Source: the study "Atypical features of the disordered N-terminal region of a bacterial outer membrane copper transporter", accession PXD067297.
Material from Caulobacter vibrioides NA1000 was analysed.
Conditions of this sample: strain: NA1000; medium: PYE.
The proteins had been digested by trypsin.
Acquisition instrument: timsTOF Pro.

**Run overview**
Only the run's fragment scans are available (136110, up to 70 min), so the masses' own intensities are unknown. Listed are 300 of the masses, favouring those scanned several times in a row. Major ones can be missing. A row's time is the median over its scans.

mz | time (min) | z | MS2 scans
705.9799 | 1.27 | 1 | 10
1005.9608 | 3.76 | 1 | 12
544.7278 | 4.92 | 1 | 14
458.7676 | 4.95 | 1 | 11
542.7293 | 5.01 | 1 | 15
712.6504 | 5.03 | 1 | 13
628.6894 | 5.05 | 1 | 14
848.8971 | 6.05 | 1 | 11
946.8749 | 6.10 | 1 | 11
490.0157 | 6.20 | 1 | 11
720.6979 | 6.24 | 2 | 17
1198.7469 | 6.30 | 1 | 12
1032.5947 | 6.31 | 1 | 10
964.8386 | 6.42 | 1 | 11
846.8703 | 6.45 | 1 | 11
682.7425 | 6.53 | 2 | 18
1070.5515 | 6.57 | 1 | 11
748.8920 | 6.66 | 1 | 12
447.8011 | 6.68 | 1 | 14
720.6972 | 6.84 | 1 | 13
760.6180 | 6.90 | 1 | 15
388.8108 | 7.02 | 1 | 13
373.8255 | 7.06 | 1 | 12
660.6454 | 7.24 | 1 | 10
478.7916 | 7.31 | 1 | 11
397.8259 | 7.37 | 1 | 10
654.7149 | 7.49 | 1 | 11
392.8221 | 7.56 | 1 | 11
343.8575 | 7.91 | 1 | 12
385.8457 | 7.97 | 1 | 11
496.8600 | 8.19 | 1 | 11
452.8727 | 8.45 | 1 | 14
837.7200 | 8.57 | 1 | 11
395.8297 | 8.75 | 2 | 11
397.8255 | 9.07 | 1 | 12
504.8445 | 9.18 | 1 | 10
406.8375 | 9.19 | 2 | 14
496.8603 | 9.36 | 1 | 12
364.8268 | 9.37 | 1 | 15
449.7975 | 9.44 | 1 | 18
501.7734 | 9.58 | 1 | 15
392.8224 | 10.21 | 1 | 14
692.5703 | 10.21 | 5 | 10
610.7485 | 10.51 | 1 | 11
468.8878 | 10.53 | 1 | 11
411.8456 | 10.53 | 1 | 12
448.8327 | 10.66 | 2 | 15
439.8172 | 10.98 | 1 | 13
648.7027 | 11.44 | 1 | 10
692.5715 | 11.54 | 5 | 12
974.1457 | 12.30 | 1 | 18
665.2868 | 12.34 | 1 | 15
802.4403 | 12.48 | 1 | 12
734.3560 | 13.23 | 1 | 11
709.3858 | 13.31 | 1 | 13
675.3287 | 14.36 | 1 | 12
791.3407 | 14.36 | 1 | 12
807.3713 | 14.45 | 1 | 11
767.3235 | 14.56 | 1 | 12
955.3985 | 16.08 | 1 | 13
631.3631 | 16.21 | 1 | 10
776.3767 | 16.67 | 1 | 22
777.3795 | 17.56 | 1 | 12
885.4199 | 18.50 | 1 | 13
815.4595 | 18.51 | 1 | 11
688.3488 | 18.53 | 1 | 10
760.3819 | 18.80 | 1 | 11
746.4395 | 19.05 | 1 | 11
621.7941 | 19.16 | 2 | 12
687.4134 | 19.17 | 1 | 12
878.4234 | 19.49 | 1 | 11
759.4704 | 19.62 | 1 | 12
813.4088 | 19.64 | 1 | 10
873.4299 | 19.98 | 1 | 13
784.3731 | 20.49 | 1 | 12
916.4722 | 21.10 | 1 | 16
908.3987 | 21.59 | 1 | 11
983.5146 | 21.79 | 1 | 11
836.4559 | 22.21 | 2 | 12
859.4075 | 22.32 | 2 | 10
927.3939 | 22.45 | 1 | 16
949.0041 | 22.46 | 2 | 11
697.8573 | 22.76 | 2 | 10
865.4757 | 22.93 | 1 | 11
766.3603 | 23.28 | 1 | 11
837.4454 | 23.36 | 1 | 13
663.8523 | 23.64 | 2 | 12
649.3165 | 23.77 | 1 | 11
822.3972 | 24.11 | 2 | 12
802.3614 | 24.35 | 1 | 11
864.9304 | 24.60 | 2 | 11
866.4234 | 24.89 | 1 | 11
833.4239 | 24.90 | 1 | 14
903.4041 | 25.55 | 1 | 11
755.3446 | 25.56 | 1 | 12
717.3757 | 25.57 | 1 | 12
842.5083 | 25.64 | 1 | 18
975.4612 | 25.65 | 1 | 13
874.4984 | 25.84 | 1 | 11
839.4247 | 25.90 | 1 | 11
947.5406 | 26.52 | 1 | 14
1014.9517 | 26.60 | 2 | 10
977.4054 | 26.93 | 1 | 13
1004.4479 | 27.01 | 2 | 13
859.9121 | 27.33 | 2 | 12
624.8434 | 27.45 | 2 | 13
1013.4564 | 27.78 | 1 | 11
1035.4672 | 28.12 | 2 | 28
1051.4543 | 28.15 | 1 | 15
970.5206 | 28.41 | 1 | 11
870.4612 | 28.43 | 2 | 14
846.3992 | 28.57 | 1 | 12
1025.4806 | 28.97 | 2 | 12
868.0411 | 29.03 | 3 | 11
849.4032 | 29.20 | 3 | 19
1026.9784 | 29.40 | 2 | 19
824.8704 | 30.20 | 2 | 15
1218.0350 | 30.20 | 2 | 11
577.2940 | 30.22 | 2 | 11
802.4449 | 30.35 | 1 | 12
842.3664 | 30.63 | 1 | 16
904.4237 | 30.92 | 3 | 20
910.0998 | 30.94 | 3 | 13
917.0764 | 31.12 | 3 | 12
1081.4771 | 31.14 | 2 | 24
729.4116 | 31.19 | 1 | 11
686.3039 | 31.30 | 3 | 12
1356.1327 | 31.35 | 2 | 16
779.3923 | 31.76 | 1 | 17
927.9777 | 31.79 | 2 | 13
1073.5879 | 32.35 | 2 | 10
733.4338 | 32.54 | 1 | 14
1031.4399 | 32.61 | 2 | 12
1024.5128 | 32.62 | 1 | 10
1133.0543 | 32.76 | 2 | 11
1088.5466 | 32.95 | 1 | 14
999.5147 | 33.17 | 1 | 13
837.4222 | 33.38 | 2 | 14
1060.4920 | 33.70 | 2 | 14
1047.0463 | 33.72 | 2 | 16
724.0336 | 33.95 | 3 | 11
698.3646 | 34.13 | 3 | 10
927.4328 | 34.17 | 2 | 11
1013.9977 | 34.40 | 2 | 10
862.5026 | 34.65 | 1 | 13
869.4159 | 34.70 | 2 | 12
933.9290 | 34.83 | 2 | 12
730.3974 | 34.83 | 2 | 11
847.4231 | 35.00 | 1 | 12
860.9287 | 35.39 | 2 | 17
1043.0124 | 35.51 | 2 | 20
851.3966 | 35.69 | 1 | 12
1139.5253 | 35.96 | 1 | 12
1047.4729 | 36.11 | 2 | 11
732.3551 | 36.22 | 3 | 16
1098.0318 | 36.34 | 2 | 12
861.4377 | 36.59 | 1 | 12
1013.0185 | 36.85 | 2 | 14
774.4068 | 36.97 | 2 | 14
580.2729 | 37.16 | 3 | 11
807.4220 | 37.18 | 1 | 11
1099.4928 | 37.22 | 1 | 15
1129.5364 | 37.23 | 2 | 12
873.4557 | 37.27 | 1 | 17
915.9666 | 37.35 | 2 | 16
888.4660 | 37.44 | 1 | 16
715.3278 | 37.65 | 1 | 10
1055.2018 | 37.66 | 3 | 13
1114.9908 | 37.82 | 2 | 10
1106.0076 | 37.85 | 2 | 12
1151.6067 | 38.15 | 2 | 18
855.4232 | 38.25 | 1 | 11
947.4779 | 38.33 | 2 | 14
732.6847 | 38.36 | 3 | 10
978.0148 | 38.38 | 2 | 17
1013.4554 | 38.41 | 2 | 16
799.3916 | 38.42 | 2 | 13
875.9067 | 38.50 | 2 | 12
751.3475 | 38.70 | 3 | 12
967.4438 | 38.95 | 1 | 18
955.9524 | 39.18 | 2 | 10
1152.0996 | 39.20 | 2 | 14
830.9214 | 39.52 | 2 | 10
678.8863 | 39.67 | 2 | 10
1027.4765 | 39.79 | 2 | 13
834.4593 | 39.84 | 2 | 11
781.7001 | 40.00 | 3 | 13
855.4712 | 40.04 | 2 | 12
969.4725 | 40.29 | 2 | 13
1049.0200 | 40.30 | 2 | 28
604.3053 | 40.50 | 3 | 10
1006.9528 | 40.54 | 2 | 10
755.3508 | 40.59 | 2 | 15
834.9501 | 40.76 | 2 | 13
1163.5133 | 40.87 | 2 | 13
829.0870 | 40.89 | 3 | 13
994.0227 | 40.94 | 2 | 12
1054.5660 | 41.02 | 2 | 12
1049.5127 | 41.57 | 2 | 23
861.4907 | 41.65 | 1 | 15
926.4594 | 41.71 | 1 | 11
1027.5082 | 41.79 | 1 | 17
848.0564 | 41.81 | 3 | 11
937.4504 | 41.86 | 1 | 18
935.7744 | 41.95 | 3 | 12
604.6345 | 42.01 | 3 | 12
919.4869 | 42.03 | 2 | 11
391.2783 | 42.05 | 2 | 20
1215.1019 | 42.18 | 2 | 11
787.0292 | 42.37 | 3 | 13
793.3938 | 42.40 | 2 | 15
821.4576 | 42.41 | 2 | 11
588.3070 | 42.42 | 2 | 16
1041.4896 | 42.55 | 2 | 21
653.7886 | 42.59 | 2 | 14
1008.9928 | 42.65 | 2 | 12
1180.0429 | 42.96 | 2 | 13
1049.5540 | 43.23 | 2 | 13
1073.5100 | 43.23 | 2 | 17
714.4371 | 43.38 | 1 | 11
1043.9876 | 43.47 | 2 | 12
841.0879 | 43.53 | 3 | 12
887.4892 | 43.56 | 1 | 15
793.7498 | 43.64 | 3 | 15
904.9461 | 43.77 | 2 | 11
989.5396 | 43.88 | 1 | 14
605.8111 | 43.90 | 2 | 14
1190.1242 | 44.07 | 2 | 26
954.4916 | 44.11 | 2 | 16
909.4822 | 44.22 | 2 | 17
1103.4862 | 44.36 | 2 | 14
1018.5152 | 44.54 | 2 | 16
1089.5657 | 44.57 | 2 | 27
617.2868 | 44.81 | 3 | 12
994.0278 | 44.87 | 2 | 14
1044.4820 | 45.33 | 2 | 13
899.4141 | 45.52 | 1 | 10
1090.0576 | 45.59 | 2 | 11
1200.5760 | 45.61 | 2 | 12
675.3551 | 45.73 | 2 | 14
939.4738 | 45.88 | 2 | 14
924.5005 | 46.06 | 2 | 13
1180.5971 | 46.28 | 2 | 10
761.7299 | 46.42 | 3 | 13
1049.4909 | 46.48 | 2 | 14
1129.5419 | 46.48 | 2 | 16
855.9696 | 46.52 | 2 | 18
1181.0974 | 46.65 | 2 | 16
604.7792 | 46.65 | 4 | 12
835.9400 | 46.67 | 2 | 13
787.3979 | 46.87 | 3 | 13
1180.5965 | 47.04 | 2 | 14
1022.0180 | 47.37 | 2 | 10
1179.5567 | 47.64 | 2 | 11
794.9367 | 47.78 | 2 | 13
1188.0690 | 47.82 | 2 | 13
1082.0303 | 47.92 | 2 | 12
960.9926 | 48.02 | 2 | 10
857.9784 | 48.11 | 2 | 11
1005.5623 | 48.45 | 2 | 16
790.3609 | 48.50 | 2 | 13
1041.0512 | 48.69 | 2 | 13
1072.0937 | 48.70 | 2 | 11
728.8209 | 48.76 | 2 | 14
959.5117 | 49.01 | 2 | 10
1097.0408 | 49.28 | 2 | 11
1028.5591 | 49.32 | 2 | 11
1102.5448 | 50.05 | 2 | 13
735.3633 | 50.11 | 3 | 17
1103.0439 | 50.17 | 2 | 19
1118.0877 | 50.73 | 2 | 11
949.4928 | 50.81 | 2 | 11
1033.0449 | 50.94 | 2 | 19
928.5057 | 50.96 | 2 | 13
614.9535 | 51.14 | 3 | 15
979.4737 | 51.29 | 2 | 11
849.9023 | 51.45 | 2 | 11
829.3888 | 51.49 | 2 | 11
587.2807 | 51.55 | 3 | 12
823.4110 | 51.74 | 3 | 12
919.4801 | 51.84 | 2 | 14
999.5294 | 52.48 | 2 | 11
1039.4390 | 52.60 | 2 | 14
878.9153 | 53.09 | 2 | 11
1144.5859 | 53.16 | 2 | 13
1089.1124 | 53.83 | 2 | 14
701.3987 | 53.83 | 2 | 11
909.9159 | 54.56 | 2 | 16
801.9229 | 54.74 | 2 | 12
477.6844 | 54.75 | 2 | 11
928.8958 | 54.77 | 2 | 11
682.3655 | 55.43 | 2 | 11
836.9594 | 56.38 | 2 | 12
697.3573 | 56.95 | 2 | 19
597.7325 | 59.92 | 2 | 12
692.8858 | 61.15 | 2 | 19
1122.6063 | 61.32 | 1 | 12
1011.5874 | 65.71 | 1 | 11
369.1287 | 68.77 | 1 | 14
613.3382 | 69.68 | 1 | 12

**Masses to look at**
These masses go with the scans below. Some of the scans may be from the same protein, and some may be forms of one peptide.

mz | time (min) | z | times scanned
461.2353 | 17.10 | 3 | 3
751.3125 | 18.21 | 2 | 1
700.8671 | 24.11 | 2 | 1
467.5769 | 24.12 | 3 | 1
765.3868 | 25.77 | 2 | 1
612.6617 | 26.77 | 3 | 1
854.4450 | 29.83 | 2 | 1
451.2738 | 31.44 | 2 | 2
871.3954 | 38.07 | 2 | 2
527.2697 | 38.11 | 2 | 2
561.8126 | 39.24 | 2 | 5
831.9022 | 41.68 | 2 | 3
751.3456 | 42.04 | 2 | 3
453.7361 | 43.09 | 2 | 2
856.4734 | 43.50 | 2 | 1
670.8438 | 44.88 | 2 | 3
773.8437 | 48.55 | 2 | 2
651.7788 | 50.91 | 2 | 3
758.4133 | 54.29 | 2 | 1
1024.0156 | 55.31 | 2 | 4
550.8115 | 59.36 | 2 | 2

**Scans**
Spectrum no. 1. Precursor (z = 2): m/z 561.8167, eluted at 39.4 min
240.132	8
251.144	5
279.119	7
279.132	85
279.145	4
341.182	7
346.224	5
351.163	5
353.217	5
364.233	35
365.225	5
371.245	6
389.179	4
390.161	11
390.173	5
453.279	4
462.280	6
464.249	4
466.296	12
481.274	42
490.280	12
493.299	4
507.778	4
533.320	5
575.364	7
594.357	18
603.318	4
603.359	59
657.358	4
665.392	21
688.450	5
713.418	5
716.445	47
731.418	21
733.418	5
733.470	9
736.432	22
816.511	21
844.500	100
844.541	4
Suggested sequence: IHIPAALQPY (prob. 75%)
From: Serine--tRNA ligase (serS, B8GX53), if the peptide is right
Fragment annotation:
240.132	PAA internal
279.132	y(2)
346.224	b(3)-H2O
353.217	IPAA internal
364.233	b(3)
389.179	y(3)-H2O
390.161	y(3)-NH3
462.280	b(9)-H2O++
481.274	PAALQ internal
575.364	a(6)
603.359	b(6)
688.450	a(7)
716.445	b(7)
816.511	a(8)
844.500	b(8)

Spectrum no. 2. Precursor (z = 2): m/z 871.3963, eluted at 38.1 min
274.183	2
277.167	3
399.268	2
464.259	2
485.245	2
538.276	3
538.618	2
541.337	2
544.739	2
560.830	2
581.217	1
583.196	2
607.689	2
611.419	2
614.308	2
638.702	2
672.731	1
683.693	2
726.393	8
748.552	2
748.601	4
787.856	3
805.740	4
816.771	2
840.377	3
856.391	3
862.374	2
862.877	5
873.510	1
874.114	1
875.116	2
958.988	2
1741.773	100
Suggested sequence: unidentified

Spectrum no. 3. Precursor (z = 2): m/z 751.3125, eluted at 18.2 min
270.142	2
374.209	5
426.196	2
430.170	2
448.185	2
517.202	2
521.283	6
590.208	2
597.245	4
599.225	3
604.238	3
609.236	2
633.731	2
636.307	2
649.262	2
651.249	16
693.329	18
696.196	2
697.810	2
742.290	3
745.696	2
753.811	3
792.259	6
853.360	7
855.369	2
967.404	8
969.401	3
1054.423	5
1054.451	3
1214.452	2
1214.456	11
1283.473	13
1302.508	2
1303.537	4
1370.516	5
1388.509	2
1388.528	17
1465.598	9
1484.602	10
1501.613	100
Suggested sequence: ISSC(cam)SNC(cam)GDFQAR (prob. 99%)
From: Serine--tRNA ligase (serS, B8GX53)
Fragment annotation:
270.142	b(3)-H2O
374.209	y(3)
430.170	b(4)-H2O
448.185	b(4)
517.202	b(5)-H2O
521.283	y(4)
599.225	y(10)-NH3++
636.307	y(5)
649.262	b(6)
651.249	y(11)++
693.329	y(6)
792.259	b(7)-NH3
853.360	y(7)
967.404	y(8)
1214.456	y(10)
1283.473	y(11)-H2O
1370.516	y(12)-H2O
1388.528	y(12)
1501.613	precursor

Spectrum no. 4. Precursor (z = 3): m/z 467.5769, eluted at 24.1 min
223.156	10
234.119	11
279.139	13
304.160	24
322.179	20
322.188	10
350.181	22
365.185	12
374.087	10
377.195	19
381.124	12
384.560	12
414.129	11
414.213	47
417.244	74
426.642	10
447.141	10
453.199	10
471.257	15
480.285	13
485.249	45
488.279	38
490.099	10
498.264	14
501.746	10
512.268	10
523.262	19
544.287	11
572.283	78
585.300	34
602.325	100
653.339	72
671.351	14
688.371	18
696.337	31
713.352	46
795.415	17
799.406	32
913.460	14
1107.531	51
Suggested sequence: YIHASVQNALER (prob. 99%)
From: Serine--tRNA ligase (serS, B8GX53)
Fragment annotation:
304.160	y(2)
322.188	IHA internal
414.213	b(3)
417.244	y(3)
471.257	y(4)-NH3
485.249	b(4)
488.279	y(4)
544.287	a(5)
572.283	b(5)
585.300	y(5)-NH3
602.325	y(5)
653.339	b(6)-H2O
671.351	b(6)
713.352	y(6)-NH3
799.406	b(7)
913.460	b(8)

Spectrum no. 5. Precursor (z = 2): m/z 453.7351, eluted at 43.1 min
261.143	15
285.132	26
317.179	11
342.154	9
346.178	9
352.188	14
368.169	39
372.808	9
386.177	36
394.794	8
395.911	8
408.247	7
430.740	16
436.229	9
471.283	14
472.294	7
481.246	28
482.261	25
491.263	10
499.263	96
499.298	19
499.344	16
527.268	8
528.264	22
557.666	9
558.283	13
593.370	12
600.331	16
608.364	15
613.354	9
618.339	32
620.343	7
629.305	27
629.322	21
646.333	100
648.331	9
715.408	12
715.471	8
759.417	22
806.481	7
Suggested sequence: FHTLFLE (prob. 95%)
From: Cell division protein ZapE (zapE, A0A0H3CC45)
Fragment annotation:
261.143	y(2)
285.132	b(2)
368.169	b(3)-H2O
386.177	b(3)
481.246	b(4)-H2O
499.263	b(4)
618.339	a(5)
646.333	b(5)
759.417	b(6)

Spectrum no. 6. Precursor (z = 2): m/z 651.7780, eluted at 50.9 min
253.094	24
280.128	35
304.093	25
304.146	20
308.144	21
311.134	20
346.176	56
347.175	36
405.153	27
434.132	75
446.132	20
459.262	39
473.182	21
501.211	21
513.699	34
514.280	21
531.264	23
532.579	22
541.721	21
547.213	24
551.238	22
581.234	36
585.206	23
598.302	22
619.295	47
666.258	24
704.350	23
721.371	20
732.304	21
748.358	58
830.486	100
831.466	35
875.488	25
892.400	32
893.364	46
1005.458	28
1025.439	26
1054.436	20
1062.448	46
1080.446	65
Suggested sequence: TMLLC(cam)TGDMGFG (prob. 99%)
From: Serine--tRNA ligase (serS, B8GX53)
Fragment annotation:
280.128	y(3)
304.093	GDM internal
346.176	b(3)
434.132	C(cam)TGD internal
459.262	b(4)
619.295	b(5)
666.258	y(7)-H2O
892.400	b(8)
1062.448	b(10)-H2O
1080.446	b(10)

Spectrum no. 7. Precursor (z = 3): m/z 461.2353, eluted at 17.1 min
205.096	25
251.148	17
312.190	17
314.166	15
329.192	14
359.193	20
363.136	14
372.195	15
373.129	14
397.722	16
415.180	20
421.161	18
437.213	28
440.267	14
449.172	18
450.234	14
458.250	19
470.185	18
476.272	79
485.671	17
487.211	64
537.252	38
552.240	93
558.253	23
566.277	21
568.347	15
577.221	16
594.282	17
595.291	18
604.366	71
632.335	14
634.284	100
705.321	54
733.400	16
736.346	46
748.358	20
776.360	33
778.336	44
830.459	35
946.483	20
Suggested sequence: HLDADPEKVTEK (prob. 99%)
From: Acyl carrier protein (acpP, B8GVP4)
Fragment annotation:
251.148	b(2)
359.193	y(3)-H2O
415.180	LDAD internal
437.213	b(4)
476.272	y(4)
552.240	b(5)
566.277	y(10)++
604.366	y(5)
733.400	y(6)
778.336	b(7)
830.459	y(7)

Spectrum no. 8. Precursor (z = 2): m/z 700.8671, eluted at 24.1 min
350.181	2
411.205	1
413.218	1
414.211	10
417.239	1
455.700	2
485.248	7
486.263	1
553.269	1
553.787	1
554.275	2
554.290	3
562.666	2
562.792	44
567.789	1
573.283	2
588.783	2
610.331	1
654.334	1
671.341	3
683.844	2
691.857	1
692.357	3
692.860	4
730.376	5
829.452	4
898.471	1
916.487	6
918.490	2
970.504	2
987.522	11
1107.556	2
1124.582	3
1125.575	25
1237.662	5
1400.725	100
The same neutral mass as scan 4, at another charge and at about the same time. Recurring here: scan 4's b(3), b(4), b(6) and y(3).
Suggested sequence: YIHASVQNALER (prob. 99%)
From: Serine--tRNA ligase (serS, B8GX53)
Fragment annotation:
414.211	b(3)
417.239	y(3)
485.248	b(4)
553.787	y(10)-H2O++
554.275	b(5)-H2O
562.792	y(10)++
610.331	y(11)-H2O++
671.341	b(6)
691.857	precursor-H2O++
692.357	precursor-NH3++
692.860	precursor-NH3++ M+1
730.376	y(6)
829.452	y(7)
898.471	y(8)-H2O
916.487	y(8)
970.504	y(9)-NH3
987.522	y(9)
1107.556	y(10)-NH3
1124.582	y(10)
1237.662	y(11)
1400.725	precursor

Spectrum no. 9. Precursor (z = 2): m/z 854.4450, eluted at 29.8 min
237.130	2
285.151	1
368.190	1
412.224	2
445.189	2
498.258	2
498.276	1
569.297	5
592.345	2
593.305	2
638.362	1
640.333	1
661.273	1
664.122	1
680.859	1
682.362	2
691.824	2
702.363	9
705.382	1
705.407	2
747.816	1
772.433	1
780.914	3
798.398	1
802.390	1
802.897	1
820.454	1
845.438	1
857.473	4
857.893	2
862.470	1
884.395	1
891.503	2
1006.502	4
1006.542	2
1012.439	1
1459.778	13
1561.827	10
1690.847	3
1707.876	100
Suggested sequence: IVIEHLDADPEKVTE (prob. 99%)
From: Acyl carrier protein (acpP, B8GVP4)
Fragment annotation:
592.345	b(5)
680.859	b(12)++
691.824	y(12)++
702.363	y(6)
780.914	b(14)++
820.454	b(7)
845.438	precursor-H2O++
891.503	b(8)
1459.778	b(13)
1707.876	precursor

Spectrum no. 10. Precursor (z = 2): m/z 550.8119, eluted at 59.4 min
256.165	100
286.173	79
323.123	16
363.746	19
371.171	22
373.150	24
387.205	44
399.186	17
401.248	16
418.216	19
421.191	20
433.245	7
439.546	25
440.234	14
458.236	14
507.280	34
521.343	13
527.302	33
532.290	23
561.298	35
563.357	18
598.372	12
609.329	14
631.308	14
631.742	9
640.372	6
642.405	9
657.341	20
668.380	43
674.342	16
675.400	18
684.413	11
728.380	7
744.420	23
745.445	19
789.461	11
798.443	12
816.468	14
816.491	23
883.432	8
Suggested sequence: LAAMAPLFPIG (prob. 99%)
From: Beta-lactamase class C family protein (CCNA_00255, A0A0H3C4U3)
Fragment annotation:
256.165	b(3)
286.173	y(3)
387.205	b(4)
433.245	y(4)
440.234	b(5)-H2O
458.236	b(5)
668.380	b(7)

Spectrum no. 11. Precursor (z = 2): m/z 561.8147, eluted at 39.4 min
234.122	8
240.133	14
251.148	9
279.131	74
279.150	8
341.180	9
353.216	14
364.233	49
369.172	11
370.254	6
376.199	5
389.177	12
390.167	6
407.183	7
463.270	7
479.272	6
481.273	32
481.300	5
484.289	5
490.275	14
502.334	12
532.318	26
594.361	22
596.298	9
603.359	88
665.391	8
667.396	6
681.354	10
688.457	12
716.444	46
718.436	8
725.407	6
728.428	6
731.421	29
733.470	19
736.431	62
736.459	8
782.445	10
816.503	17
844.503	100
Suggested sequence: IHIPAALQPY (prob. 99%)
From: Serine--tRNA ligase (serS, B8GX53)
Fragment annotation:
240.133	PAA internal
251.148	b(2)
279.131	y(2)
353.216	IPAA internal
364.233	b(3)
389.177	y(3)-H2O
390.167	y(3)-NH3
481.273	PAALQ internal
532.318	b(5)
603.359	b(6)
716.444	b(7)
816.503	a(8)
844.503	b(8)

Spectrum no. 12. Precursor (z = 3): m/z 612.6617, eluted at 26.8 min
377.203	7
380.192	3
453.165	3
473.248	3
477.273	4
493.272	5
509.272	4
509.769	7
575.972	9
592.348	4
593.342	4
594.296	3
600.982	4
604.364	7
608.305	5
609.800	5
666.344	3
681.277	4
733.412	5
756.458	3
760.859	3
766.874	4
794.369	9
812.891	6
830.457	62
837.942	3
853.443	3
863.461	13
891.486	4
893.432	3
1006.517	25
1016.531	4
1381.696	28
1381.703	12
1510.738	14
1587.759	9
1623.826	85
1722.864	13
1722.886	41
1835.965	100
Against scan 9, this peptide measures about 128.09 Da heavier. Shared peaks include that scan's b(5) and b(8). Shifted by that mass: scan 9's y(6) to 830.457 (y(7) here).
Suggested sequence: IVIEHLDADPEKVTEK (prob. 99%)
From: Acyl carrier protein (acpP, B8GVP4)
Fragment annotation:
377.203	y(3)
380.192	IEH internal
473.248	y(8)++
592.348	b(5)
604.364	y(5)
733.412	y(6)
830.457	y(7)
853.443	y(15)-NH3++
891.486	b(8)
1006.517	b(9)
1016.531	y(9)
1381.696	y(12)
1510.738	y(13)
1623.826	y(14)
1722.886	y(15)
1835.965	precursor

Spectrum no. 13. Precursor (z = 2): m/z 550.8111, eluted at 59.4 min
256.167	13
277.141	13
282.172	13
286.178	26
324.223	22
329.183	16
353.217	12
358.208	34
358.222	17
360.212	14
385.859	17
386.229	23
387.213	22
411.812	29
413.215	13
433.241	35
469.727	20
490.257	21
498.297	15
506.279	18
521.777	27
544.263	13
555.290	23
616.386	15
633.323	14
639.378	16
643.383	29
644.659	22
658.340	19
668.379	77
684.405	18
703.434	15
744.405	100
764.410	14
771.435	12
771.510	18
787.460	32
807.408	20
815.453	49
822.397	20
The same precursor as scan 10 and at about the same time. Recurring here: that scan's b(3), b(4), b(7), y(3) and y(4).
Suggested sequence: LAAMAPLFPIG (prob. 99%)
From: Beta-lactamase class C family protein (CCNA_00255, A0A0H3C4U3)
Fragment annotation:
256.167	b(3)
286.178	y(3)
387.213	b(4)
433.241	y(4)
555.290	b(6)
643.383	y(6)
668.379	b(7)
787.460	a(8)
815.453	b(8)

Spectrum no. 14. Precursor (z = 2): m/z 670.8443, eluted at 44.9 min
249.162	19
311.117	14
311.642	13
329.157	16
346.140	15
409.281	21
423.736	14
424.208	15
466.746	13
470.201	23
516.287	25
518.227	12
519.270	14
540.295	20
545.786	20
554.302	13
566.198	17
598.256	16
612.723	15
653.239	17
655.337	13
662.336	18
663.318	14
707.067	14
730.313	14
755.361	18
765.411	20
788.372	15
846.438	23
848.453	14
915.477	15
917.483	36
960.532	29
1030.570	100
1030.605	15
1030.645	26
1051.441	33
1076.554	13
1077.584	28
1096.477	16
Suggested sequence: RFNTLVDALYE (prob. 70%)
From: Cell division protein ZapE (zapE, A0A0H3CC45), if the peptide is right
Fragment annotation:
424.208	y(3)
519.270	b(4)
662.336	precursor-NH3++
846.438	b(7)
917.483	b(8)
1030.570	b(9)

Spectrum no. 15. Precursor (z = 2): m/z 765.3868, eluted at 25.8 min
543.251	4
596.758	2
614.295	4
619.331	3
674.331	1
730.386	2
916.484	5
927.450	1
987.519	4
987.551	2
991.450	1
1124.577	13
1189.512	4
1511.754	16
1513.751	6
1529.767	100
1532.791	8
Compared with scan 8, this peptide measures about 129.04 Da heavier. Shared peaks include that scan's y(6), y(8), y(9) and y(10). Shifted by that mass: that scan's b(3) to 543.251 (b(4) here), b(4) to 614.295 (b(5) here).
Suggested sequence: EYIHASVQNALER (prob. 90%)
From: Serine--tRNA ligase (serS, B8GX53)
Fragment annotation:
543.251	b(4)
614.295	b(5)
619.331	y(11)++
730.386	y(6)
916.484	y(8)
987.519	y(9)
1124.577	y(10)
1529.767	precursor

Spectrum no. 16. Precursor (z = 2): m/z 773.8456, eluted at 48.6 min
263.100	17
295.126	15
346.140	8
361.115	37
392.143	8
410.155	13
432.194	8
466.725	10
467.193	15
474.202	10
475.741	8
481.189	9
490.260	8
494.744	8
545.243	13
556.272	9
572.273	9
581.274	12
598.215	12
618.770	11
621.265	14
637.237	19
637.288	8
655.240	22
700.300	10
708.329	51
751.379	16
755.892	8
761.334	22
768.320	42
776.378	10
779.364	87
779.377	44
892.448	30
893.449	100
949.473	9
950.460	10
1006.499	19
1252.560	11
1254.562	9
Suggested sequence: DHVDLGAALGGMDFE (prob. 99%)
From: Serine--tRNA ligase (serS, B8GX53)
Fragment annotation:
263.100	DF internal
295.126	y(2)
361.115	GGMD internal
392.143	y(3)-H2O
410.155	y(3)
467.193	b(4)
494.744	b(11)-H2O++
598.215	y(5)
637.288	b(6)
655.240	y(6)
708.329	b(7)
768.320	y(7)
779.364	b(8)
892.448	b(9)
949.473	b(10)
1006.499	b(11)
1252.560	b(13)

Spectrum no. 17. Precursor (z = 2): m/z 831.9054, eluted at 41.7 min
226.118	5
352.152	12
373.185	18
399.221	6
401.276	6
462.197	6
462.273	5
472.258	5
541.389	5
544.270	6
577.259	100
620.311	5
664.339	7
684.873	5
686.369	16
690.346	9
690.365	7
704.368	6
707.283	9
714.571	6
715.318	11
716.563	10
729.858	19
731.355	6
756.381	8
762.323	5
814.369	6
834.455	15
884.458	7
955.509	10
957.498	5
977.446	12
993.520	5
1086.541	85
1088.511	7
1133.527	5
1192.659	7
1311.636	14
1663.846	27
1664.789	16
Suggested sequence: VADLMRPTAMPQFGE (prob. 99%)
From: Beta-lactamase class C family protein (CCNA_00255, A0A0H3C4U3)
Fragment annotation:
226.118	PQ internal
352.152	y(3)
373.185	PQF internal
399.221	b(4)
462.197	y(4)-H2O
577.259	y(5)
686.369	b(6)
729.858	b(13)++
762.323	y(7)-NH3
884.458	b(8)
955.509	b(9)
977.446	y(9)
1086.541	b(10)
1133.527	y(10)
1311.636	b(12)

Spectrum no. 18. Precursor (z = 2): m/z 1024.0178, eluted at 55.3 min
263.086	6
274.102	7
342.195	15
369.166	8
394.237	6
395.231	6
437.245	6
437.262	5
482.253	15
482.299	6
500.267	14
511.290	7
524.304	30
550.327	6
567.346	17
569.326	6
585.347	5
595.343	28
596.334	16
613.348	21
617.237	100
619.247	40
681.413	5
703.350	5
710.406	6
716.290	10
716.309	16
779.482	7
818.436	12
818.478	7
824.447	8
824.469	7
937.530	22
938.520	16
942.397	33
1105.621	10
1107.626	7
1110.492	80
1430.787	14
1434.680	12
Suggested sequence: DLLASLPNIPAPEVPAGEDE (prob. 90%)
From: Serine--tRNA ligase (serS, B8GX53)
Fragment annotation:
263.086	y(2)
342.195	b(3)
395.231	b(4)-H2O
482.253	b(5)-H2O
500.267	b(5)
595.343	b(6)-H2O
613.348	b(6)
617.237	y(6)
710.406	b(7)
716.309	y(7)
824.447	b(8)
937.530	b(9)
942.397	y(9)
1105.621	b(11)
1110.492	y(11)
1430.787	b(14)
1434.680	y(14)

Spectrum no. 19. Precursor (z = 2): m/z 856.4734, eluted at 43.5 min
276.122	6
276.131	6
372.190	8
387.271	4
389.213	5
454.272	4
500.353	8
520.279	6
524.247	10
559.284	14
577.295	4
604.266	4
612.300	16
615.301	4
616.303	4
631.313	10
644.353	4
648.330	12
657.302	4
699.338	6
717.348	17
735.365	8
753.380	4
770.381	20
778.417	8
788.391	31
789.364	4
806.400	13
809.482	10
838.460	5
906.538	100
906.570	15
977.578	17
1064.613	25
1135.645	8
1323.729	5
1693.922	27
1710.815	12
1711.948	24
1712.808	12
Suggested sequence: QFLSTASAPPPDLIVR (prob. 99%)
From: Isoprenyl transferase (uppS, Q9A707)
Fragment annotation:
276.131	b(2)
372.190	b(3)-NH3
387.271	y(3)
389.213	b(3)
500.353	y(4)
559.284	b(5)-H2O
577.295	b(5)
631.313	b(6)-NH3
648.330	b(6)
717.348	b(7)-H2O
735.365	b(7)
788.391	b(8)-H2O
789.364	b(8)-NH3
806.400	b(8)
809.482	y(7)
906.538	y(8)
977.578	y(9)
1064.613	y(10)
1135.645	y(11)
1323.729	y(13)

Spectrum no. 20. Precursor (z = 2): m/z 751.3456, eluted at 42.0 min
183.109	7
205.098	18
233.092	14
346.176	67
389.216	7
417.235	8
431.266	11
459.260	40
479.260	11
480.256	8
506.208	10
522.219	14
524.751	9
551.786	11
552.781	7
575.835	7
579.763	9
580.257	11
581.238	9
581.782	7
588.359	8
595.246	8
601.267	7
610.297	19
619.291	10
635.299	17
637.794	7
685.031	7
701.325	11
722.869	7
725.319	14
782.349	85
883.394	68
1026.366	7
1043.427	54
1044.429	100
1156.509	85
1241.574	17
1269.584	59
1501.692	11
Compared with scan 6, the neutral mass is about 199.14 Da heavier. The peaks in common include scan 6's b(3), b(4) and b(5). Moved by the same mass: scan 6's y(3) to 479.260 (y(5) here).
Suggested sequence: TMLLC(cam)TGDMGFGAK (prob. 99%)
From: Serine--tRNA ligase (serS, B8GX53)
Fragment annotation:
205.098	a(2)
233.092	b(2)
346.176	b(3)
431.266	a(4)
459.260	b(4)
479.260	y(5)
522.219	y(10)++
610.297	y(6)
619.291	b(5)
635.299	y(12)++
725.319	y(7)
782.349	y(8)
883.394	y(9)
1043.427	y(10)
1156.509	y(11)
1269.584	y(12)

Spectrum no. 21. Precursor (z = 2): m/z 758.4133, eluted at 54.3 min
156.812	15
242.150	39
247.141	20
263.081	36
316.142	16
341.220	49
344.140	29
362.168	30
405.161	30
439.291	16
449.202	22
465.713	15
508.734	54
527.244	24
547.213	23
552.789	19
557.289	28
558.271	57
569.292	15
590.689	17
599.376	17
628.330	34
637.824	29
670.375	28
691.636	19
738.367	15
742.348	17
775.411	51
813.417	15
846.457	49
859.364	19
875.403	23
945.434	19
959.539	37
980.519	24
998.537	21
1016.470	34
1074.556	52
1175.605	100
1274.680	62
Suggested sequence: LQVTDIADAMILGR (prob. 90%)
From: Cell division protein ZapE (zapE, A0A0H3CC45)
Fragment annotation:
242.150	b(2)
341.220	b(3)
557.289	b(5)
670.375	b(6)
775.411	y(7)
846.457	y(8)
959.539	y(9)
1074.556	y(10)
1175.605	y(11)
1274.680	y(12)

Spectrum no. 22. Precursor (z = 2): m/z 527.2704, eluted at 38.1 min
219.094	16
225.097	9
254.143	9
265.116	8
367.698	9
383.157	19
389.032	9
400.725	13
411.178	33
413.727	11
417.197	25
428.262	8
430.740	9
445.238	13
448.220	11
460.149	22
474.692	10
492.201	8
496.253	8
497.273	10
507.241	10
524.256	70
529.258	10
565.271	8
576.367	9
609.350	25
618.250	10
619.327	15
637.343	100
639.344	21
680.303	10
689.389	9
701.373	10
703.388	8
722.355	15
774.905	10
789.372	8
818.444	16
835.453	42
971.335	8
Suggested sequence: SHWLIPTAE (prob. 99%)
From: Serine--tRNA ligase (serS, B8GX53)
Fragment annotation:
219.094	y(2)
225.097	b(2)
367.698	b(6)++
411.178	b(3)
417.197	y(4)
524.256	b(4)
609.350	a(5)
619.327	b(5)-H2O
637.343	b(5)
835.453	b(7)

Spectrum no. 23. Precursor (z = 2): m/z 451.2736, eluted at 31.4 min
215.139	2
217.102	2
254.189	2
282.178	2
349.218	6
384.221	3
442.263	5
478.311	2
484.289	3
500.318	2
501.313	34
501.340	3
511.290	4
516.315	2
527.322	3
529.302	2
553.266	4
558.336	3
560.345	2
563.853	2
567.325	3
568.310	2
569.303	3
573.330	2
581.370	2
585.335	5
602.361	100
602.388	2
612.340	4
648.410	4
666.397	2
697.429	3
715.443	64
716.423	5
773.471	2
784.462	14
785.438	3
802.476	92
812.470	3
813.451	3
Suggested sequence: VSLTNIVR (prob. 99%)
From: Serine--tRNA ligase (serS, B8GX53)
Fragment annotation:
215.139	LT internal
282.178	b(3)-H2O
349.218	y(6)-H2O++
442.263	precursor-H2O++
484.289	y(4)-NH3
501.313	y(4)
585.335	y(5)-NH3
602.361	y(5)
697.429	y(6)-H2O
715.443	y(6)
784.462	y(7)-H2O
785.438	y(7)-NH3
802.476	y(7)

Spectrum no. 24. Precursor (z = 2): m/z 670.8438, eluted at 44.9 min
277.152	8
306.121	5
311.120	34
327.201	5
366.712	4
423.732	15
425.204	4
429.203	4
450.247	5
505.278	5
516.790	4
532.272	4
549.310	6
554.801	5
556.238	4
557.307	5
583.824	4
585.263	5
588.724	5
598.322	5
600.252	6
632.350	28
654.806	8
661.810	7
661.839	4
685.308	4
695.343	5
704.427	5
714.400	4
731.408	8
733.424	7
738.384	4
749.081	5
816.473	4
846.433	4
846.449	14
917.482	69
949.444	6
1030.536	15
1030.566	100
Suggested sequence: RFNTLVDALYE (prob. 99%)
From: Cell division protein ZapE (zapE, A0A0H3CC45)
Fragment annotation:
277.152	LY internal
311.120	y(2)
423.732	b(7)++
450.247	b(8)-H2O++
632.350	b(5)
661.839	precursor-H2O++
714.400	b(6)-NH3
731.408	b(6)
846.449	b(7)
917.482	b(8)
1030.566	b(9)

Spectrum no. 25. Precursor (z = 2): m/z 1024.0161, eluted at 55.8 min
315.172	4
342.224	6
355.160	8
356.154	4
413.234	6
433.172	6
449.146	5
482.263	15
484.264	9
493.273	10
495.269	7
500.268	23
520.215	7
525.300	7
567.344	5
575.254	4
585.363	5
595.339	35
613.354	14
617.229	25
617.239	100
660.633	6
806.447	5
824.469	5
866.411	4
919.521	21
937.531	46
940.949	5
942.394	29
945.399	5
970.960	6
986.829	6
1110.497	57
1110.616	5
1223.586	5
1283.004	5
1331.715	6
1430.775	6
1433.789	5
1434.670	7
The same precursor as scan 18. The peaks in common include that scan's b(5), b(6), b(9), b(14), y(6), y(9), y(11) and y(14).
Suggested sequence: DLLASLPNIPAPEVPAGEDE (prob. 90%)
From: Serine--tRNA ligase (serS, B8GX53)
Fragment annotation:
355.160	PAGE internal
413.234	b(4)
449.146	y(4)
482.263	b(5)-H2O
493.273	PNIPA internal
500.268	b(5)
595.339	b(6)-H2O
613.354	b(6)
617.239	y(6)
806.447	b(8)-H2O
919.521	b(9)-H2O
937.531	b(9)
942.394	y(9)
1110.497	y(11)
1223.586	y(12)
1331.715	b(13)
1430.775	b(14)
1434.670	y(14)

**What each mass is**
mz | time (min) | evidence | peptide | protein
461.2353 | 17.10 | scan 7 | HLDADPEKVTEK | acpP
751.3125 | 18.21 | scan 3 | ISSC(cam)SNC(cam)GDFQAR | serS
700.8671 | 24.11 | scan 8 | YIHASVQNALER | serS
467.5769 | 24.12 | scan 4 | YIHASVQNALER | serS
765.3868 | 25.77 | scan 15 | EYIHASVQNALER | serS
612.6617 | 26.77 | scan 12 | IVIEHLDADPEKVTEK | acpP
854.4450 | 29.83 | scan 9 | IVIEHLDADPEKVTE | acpP
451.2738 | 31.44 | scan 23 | VSLTNIVR | serS
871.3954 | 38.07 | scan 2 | unknown | -
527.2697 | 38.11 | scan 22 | SHWLIPTAE | serS
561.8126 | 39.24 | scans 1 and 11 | IHIPAALQPY | serS
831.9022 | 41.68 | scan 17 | VADLMRPTAMPQFGE | Beta-lactamase class C family protein (A0A0H3C4U3)
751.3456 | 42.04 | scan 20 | TMLLC(cam)TGDMGFGAK | serS
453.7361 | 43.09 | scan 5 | FHTLFLE | zapE
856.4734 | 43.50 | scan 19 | QFLSTASAPPPDLIVR | uppS
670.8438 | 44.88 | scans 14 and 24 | RFNTLVDALYE | zapE
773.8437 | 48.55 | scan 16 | DHVDLGAALGGMDFE | serS
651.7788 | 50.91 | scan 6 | TMLLC(cam)TGDMGFG | serS
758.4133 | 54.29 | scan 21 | LQVTDIADAMILGR | zapE
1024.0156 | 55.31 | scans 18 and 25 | DLLASLPNIPAPEVPAGEDE | serS
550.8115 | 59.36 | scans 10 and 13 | LAAMAPLFPIG | Beta-lactamase class C family protein (A0A0H3C4U3)

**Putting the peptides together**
- Scans 3, 4, 6, 8, 11, 15, 16, 18, 20, 22, 23 and 25: 10 peptides of Serine--tRNA ligase (serS, B8GX53). These scans cover residues 100-119, 144-158, 267-296, 374-387, 405-417 and 462-471 of its 482 residues. Scan 1 may belong here too.
- Scans 5, 21 and 24: 3 peptides of Cell division protein ZapE (zapE, A0A0H3CC45). These scans cover residues 144-157, 294-300 and 315-325 of its 372 residues. Scan 14 may belong here too.
- Scans 7, 9 and 12: 3 peptides of Acyl carrier protein (acpP, B8GVP4). These scans cover residues 11-26 of its 78 residues.
- Scans 10, 13 and 17: 2 peptides of Beta-lactamase class C family protein (CCNA_00255, A0A0H3C4U3). These scans cover residues 142-152 and 206-220 of its 374 residues.